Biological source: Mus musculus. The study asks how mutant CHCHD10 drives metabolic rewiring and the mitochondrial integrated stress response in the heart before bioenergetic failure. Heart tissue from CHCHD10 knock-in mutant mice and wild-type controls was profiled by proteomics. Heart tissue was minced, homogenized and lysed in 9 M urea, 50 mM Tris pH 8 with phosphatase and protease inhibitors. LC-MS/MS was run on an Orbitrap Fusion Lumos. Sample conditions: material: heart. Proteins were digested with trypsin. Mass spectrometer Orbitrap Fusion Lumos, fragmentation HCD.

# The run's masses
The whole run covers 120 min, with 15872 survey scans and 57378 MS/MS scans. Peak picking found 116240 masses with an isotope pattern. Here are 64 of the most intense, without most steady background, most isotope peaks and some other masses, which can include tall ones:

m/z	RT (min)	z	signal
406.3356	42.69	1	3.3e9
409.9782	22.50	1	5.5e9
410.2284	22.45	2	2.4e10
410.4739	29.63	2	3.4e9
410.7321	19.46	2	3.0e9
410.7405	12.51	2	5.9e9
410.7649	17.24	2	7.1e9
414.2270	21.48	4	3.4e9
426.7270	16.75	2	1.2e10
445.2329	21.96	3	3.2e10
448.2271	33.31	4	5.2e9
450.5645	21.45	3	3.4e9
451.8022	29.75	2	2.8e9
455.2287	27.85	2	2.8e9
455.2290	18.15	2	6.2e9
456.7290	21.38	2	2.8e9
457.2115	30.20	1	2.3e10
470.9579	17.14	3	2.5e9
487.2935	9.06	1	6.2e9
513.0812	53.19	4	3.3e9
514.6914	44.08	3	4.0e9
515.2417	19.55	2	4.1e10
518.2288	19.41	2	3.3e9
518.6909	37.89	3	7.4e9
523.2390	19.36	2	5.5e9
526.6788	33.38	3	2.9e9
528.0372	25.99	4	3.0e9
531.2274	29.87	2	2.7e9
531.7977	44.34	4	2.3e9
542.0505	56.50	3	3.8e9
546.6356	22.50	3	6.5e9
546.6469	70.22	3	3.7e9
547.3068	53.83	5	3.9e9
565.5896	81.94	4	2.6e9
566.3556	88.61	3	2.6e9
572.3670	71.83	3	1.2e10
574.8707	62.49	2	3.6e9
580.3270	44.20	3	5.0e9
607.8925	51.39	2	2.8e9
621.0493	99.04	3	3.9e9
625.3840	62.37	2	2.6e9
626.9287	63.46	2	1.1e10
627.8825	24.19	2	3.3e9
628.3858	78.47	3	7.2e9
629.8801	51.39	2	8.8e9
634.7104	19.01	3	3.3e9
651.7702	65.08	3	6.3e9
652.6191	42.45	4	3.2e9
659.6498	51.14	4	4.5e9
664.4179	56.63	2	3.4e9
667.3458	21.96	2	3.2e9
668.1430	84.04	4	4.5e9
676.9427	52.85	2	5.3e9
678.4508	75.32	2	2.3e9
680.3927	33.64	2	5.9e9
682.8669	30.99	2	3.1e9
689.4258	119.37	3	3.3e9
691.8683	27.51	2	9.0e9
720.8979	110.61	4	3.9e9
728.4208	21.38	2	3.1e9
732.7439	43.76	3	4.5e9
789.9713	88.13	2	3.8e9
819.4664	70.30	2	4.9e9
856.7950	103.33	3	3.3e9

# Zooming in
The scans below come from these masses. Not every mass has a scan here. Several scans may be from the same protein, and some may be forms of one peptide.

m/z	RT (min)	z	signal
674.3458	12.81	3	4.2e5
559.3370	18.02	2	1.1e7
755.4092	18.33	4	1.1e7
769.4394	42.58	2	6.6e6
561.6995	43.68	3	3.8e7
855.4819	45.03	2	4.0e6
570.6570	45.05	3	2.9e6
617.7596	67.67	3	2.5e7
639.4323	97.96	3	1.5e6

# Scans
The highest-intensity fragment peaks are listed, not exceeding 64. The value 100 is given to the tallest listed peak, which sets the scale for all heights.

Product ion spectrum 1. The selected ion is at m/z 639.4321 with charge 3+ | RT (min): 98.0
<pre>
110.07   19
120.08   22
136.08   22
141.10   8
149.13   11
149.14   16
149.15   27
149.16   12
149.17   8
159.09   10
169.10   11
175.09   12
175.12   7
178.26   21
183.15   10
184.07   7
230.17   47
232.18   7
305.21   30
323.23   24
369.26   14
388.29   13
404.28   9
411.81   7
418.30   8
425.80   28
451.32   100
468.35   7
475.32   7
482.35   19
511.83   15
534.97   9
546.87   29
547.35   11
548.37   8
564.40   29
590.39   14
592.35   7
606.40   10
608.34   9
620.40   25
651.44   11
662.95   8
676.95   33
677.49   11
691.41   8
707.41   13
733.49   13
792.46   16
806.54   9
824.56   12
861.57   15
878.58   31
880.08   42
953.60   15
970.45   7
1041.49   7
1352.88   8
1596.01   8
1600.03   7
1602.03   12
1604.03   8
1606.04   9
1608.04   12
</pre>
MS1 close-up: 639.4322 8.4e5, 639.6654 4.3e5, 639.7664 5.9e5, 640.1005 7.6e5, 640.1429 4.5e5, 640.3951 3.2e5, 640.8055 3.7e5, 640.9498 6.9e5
Putative IDs:
- (tmtpro)-K(tmtpro)LIEFLLK(tmtpro) [confident, 99%]
Protein: Serine/threonine-protein phosphatase 6 regulatory subunit 3 (Ppp6r3, Q922D4)
Fragment assignments:
120.08 → imm(F)
305.21 → tag ion
369.26 → b1++
425.80 → b2++
451.32 → y1
482.35 → b3++
546.87 → b4++
564.40 → y2
590.39 → y7++
620.40 → b5++
676.95 → b6++
677.49 → y3
733.49 → b7++
824.56 → y4
953.60 → y5
1352.88 → b6

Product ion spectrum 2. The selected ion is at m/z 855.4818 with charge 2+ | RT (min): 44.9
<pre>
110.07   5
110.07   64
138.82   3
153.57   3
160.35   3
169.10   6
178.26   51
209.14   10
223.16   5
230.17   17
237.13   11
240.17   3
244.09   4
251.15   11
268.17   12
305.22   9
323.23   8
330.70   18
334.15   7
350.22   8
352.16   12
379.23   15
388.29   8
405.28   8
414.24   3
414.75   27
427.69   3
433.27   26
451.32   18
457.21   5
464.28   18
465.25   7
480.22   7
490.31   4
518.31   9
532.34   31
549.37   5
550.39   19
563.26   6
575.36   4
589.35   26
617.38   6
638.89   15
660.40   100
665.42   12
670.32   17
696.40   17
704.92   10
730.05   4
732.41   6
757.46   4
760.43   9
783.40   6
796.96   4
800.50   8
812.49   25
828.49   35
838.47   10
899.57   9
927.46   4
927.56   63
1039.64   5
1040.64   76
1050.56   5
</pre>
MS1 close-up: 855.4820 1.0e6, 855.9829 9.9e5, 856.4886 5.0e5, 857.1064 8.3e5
Putative IDs:
- (tmtpro)-QVQPAVLHVDQTA [confident, 99%]
Protein: Caveolae-associated protein 2 (Cavin2, Q63918)
Fragment assignments:
110.07 → imm(H)
169.10 → int PA
209.14 → int HV-CO
223.16 → int LH-CO
237.13 → int HV
244.09 → int DQ
251.15 → int LH
268.17 → int PAV
305.22 → tag ion
350.22 → int VLH
352.16 → int HVD
405.28 → a1
433.27 → b1
465.25 → int LHVD
480.22 → int HVDQ
518.31 → int PAVLH
532.34 → b2
589.35 → b8++
617.38 → int PAVLHV
638.89 → b9++
660.40 → b3
670.32 → y6
696.40 → b10++
757.46 → b4
760.43 → b11++
783.40 → y7
800.50 → a5
828.49 → b5
899.57 → a6
927.56 → b6
1040.64 → b7
1050.56 → y10

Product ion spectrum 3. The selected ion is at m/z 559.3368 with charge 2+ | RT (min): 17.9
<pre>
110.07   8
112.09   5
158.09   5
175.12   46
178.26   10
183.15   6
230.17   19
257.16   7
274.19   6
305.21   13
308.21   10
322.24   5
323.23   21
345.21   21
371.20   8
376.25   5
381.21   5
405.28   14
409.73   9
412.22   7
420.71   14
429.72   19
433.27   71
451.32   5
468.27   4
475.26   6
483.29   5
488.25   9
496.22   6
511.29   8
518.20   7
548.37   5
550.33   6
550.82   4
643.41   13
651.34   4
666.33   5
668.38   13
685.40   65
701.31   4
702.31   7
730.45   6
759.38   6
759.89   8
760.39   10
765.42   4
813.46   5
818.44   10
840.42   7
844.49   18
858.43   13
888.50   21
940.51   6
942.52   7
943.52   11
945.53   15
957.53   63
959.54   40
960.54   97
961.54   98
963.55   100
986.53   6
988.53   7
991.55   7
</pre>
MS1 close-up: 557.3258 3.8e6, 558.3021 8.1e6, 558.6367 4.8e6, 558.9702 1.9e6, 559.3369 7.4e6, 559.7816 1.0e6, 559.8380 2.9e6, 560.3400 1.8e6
Putative IDs:
- (tmtpro)-QPISNVR [confident, 99%]
Protein: Small muscular protein (Smpx, Q9DC77)
Fragment assignments:
112.09 → imm(R-NH3)
158.09 → y1-NH3
175.12 → y1
257.16 → y2-NH3
274.19 → y2
305.21 → tag ion
371.20 → y3-NH3
405.28 → a1
412.22 → int PISN
433.27 → b1
475.26 → y4
511.29 → int PISNV
550.33 → prec-H2O++
550.82 → prec-NH3++
643.41 → b3
668.38 → y6-NH3
685.40 → y6
730.45 → b4
844.49 → b5

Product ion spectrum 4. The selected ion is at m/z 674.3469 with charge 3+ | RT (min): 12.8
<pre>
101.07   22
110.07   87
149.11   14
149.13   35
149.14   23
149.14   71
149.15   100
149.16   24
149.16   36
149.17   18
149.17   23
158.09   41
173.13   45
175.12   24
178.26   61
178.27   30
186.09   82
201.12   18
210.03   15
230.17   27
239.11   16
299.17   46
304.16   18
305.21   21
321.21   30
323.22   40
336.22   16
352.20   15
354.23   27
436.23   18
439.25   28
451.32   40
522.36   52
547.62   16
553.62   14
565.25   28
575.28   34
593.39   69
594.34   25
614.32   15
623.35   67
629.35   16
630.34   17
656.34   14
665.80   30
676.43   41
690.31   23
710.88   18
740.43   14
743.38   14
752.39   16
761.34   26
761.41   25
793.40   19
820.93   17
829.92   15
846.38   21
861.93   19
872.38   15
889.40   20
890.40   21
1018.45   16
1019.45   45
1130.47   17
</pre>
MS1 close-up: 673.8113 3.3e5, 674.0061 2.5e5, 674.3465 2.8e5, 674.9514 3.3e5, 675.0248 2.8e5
Putative IDs:
- NAIHTYTQAGSHM(ox)AAK(tmtpro) [confident, 98%]
Protein: Catalase (Cat, P24270)
Fragment assignments:
101.07 → imm(Q)
110.07 → imm(H)
158.09 → a2
186.09 → b2
299.17 → b3
305.21 → tag ion
352.20 → int IHT
436.23 → b4
439.25 → y5++
451.32 → y1
522.36 → y2
593.39 → y3
676.43 → y4-CH4SO
740.43 → y4
761.41 → y12-CH4SO++
793.40 → y12++
861.93 → y13++

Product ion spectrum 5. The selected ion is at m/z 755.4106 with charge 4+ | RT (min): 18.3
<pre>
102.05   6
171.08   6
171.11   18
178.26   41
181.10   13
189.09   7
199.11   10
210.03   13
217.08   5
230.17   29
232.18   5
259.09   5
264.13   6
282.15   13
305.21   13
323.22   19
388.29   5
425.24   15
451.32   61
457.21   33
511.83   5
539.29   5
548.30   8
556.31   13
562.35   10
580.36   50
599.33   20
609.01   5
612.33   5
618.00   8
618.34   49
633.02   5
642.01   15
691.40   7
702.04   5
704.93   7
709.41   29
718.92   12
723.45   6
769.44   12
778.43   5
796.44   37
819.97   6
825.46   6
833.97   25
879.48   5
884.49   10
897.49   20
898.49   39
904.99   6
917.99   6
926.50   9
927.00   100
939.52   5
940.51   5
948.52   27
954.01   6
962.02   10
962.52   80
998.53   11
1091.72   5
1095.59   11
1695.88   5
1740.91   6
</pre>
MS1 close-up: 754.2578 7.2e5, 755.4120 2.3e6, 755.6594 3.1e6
Putative IDs:
- (tmtpro)-RK(tmtpro)ESTPETEEGAPTTSEEK(tmtpro) [confident, 99%]
Protein: Small muscular protein (Smpx, Q9DC77)
Fragment assignments:
102.05 → imm(E)
171.08 → int ST-H2O
171.11 → int TP-CO
181.10 → int TP-H2O
189.09 → int ST
199.11 → int TP
217.08 → int ES
259.09 → int EE
305.21 → tag ion
451.32 → y1
511.83 → b3++
539.29 → y7-H2O++
548.30 → y7++
556.31 → b9+++
562.35 → y2-H2O
580.36 → y2
599.33 → b10+++
612.33 → y9++
618.34 → b11+++
642.01 → b12+++
691.40 → y3-H2O
709.41 → y3
718.92 → b7++
769.44 → b8++
778.43 → y4-H2O
796.44 → y4
825.46 → b9-NH3++
833.97 → b9++
879.48 → y5-H2O
897.49 → y5
898.49 → b10++
917.99 → b11-H2O++
927.00 → b11++
954.01 → b12-NH3++
962.52 → b12++
998.53 → y6
1095.59 → y7

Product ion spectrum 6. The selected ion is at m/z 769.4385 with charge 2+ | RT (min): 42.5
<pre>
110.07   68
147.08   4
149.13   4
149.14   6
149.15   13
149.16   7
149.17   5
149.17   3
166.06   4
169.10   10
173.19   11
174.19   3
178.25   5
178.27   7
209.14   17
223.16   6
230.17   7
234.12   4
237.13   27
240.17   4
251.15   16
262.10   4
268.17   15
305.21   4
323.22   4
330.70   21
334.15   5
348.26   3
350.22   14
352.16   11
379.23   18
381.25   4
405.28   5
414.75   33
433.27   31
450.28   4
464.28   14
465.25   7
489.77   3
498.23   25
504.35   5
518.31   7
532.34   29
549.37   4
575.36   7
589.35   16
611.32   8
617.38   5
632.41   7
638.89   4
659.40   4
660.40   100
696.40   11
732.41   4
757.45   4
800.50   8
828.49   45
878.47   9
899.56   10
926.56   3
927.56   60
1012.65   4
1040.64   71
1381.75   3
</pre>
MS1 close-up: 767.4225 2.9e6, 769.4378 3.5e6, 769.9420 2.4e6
Against scan 2, this peptide measures about 172.09 Da lighter. Shared peaks include scan 2's b3, b4, b5, b6, b7, b8++, b9++ and b10++. Moved by the same mass: that scan's y6 to 498.23 (y4 here), y7 to 611.32 (y5 here), y10 to 878.47 (y8 here).
Putative IDs:
- (tmtpro)-QVQPAVLHVDQ [confident, 99%]
Protein: Caveolae-associated protein 2 (Cavin2, Q63918)
Fragment assignments:
110.07 → imm(H)
147.08 → y1
169.10 → int PA
209.14 → int HV-CO
223.16 → int LH-CO
237.13 → int HV
251.15 → int LH
262.10 → y2
268.17 → int PAV
305.21 → tag ion
350.22 → int VLH
352.16 → int HVD
381.25 → int PAVL
405.28 → a1
433.27 → b1
465.25 → int LHVD
498.23 → y4
504.35 → a2
518.31 → int PAVLH
532.34 → b2
589.35 → b8++
611.32 → y5
617.38 → int PAVLHV
632.41 → a3
638.89 → b9++
660.40 → b3
696.40 → b10++
757.45 → b4
800.50 → a5
828.49 → b5
878.47 → y8
899.56 → a6
927.56 → b6
1012.65 → a7
1040.64 → b7

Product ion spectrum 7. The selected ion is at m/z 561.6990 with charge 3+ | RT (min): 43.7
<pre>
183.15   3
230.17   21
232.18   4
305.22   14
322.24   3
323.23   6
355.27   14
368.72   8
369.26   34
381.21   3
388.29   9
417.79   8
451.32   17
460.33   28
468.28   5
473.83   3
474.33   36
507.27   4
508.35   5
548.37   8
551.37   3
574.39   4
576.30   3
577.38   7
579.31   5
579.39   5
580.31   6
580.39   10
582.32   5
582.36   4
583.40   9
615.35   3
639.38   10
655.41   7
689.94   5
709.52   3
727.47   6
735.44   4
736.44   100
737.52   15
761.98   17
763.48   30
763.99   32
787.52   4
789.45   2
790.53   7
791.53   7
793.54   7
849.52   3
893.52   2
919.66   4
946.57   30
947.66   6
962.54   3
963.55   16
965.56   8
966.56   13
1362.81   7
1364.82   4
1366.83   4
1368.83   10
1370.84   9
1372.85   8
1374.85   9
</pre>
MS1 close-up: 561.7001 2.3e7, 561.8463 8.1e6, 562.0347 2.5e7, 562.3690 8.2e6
Putative IDs:
- (tmtpro)-K(tmtpro)PIPGMK(tmtpro) [confident, 99%]
Protein: Small muscular protein (Smpx, Q9DC77)
Fragment assignments:
305.22 → tag ion
368.72 → y4++
369.26 → b1++
417.79 → b2++
451.32 → y1
474.33 → b3++
551.37 → b5++
582.36 → y2
639.38 → y3
709.52 → a1
736.44 → y4
737.52 → b1
849.52 → y5
919.66 → a3
946.57 → y6
947.66 → b3

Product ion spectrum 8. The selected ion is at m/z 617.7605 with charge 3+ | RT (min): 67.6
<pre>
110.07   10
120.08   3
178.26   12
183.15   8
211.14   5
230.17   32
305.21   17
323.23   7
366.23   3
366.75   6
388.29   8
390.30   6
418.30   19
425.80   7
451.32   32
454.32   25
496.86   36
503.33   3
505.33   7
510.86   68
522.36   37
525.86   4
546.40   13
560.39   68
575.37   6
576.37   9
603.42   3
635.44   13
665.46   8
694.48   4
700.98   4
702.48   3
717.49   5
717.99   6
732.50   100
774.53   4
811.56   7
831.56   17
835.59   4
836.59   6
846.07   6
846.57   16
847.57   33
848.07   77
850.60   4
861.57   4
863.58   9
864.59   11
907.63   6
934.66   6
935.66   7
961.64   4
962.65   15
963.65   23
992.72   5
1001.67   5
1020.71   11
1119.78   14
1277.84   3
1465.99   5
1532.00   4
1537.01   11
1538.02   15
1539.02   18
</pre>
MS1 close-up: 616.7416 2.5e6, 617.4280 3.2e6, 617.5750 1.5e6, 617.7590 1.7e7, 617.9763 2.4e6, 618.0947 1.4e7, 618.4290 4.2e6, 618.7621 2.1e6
Putative IDs:
- (tmtpro)-LK(tmtpro)GIVPLAK(tmtpro) [confident, 99%]
Protein: Protein disulfide-isomerase A3 (Pdia3, P27773)
Fragment assignments:
183.15 → int PL-CO
211.14 → int PL
305.21 → tag ion
366.75 → y4++
390.30 → a1
418.30 → b1
425.80 → b2++
451.32 → y1
454.32 → b3++
505.33 → y2-NH3
510.86 → b4++
522.36 → y2
560.39 → b5++
603.42 → int K(tmtpro)GI
635.44 → y3
665.46 → b7++
700.98 → b8++
702.48 → int K(tmtpro)GIV
717.49 → y8++
717.99 → y8++ M+1
732.50 → y4
831.56 → y5
850.60 → b2
907.63 → b3
992.72 → a4
1001.67 → y7
1020.71 → b4
1119.78 → b5

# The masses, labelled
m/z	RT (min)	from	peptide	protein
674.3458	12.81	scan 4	NAIHTYTQAGSHM(ox)AAK(tmtpro)	Cat
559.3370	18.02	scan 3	(tmtpro)-QPISNVR	Smpx
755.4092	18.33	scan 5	(tmtpro)-RK(tmtpro)ESTPETEEGAPTTSEEK(tmtpro)	Smpx
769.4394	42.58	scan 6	(tmtpro)-QVQPAVLHVDQ	Cavin2
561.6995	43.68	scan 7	(tmtpro)-K(tmtpro)PIPGMK(tmtpro)	Smpx
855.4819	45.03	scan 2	(tmtpro)-QVQPAVLHVDQTA	Cavin2
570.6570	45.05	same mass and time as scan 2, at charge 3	(tmtpro)-QVQPAVLHVDQTA	Cavin2
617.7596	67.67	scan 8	(tmtpro)-LK(tmtpro)GIVPLAK(tmtpro)	Pdia3
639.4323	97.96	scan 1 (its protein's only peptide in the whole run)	(tmtpro)-K(tmtpro)LIEFLLK(tmtpro)	Ppp6r3 (rests on one peptide)

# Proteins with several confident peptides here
- Scans 2 and 6: 2 peptides of Caveolae-associated protein 2 (Cavin2, Q63918). These scans cover residues 406-418 of its 418 residues.
- Scans 3, 5 and 7: 3 peptides of Small muscular protein (Smpx, Q9DC77). These scans cover residues 4-10 and 33-58 of its 85 residues.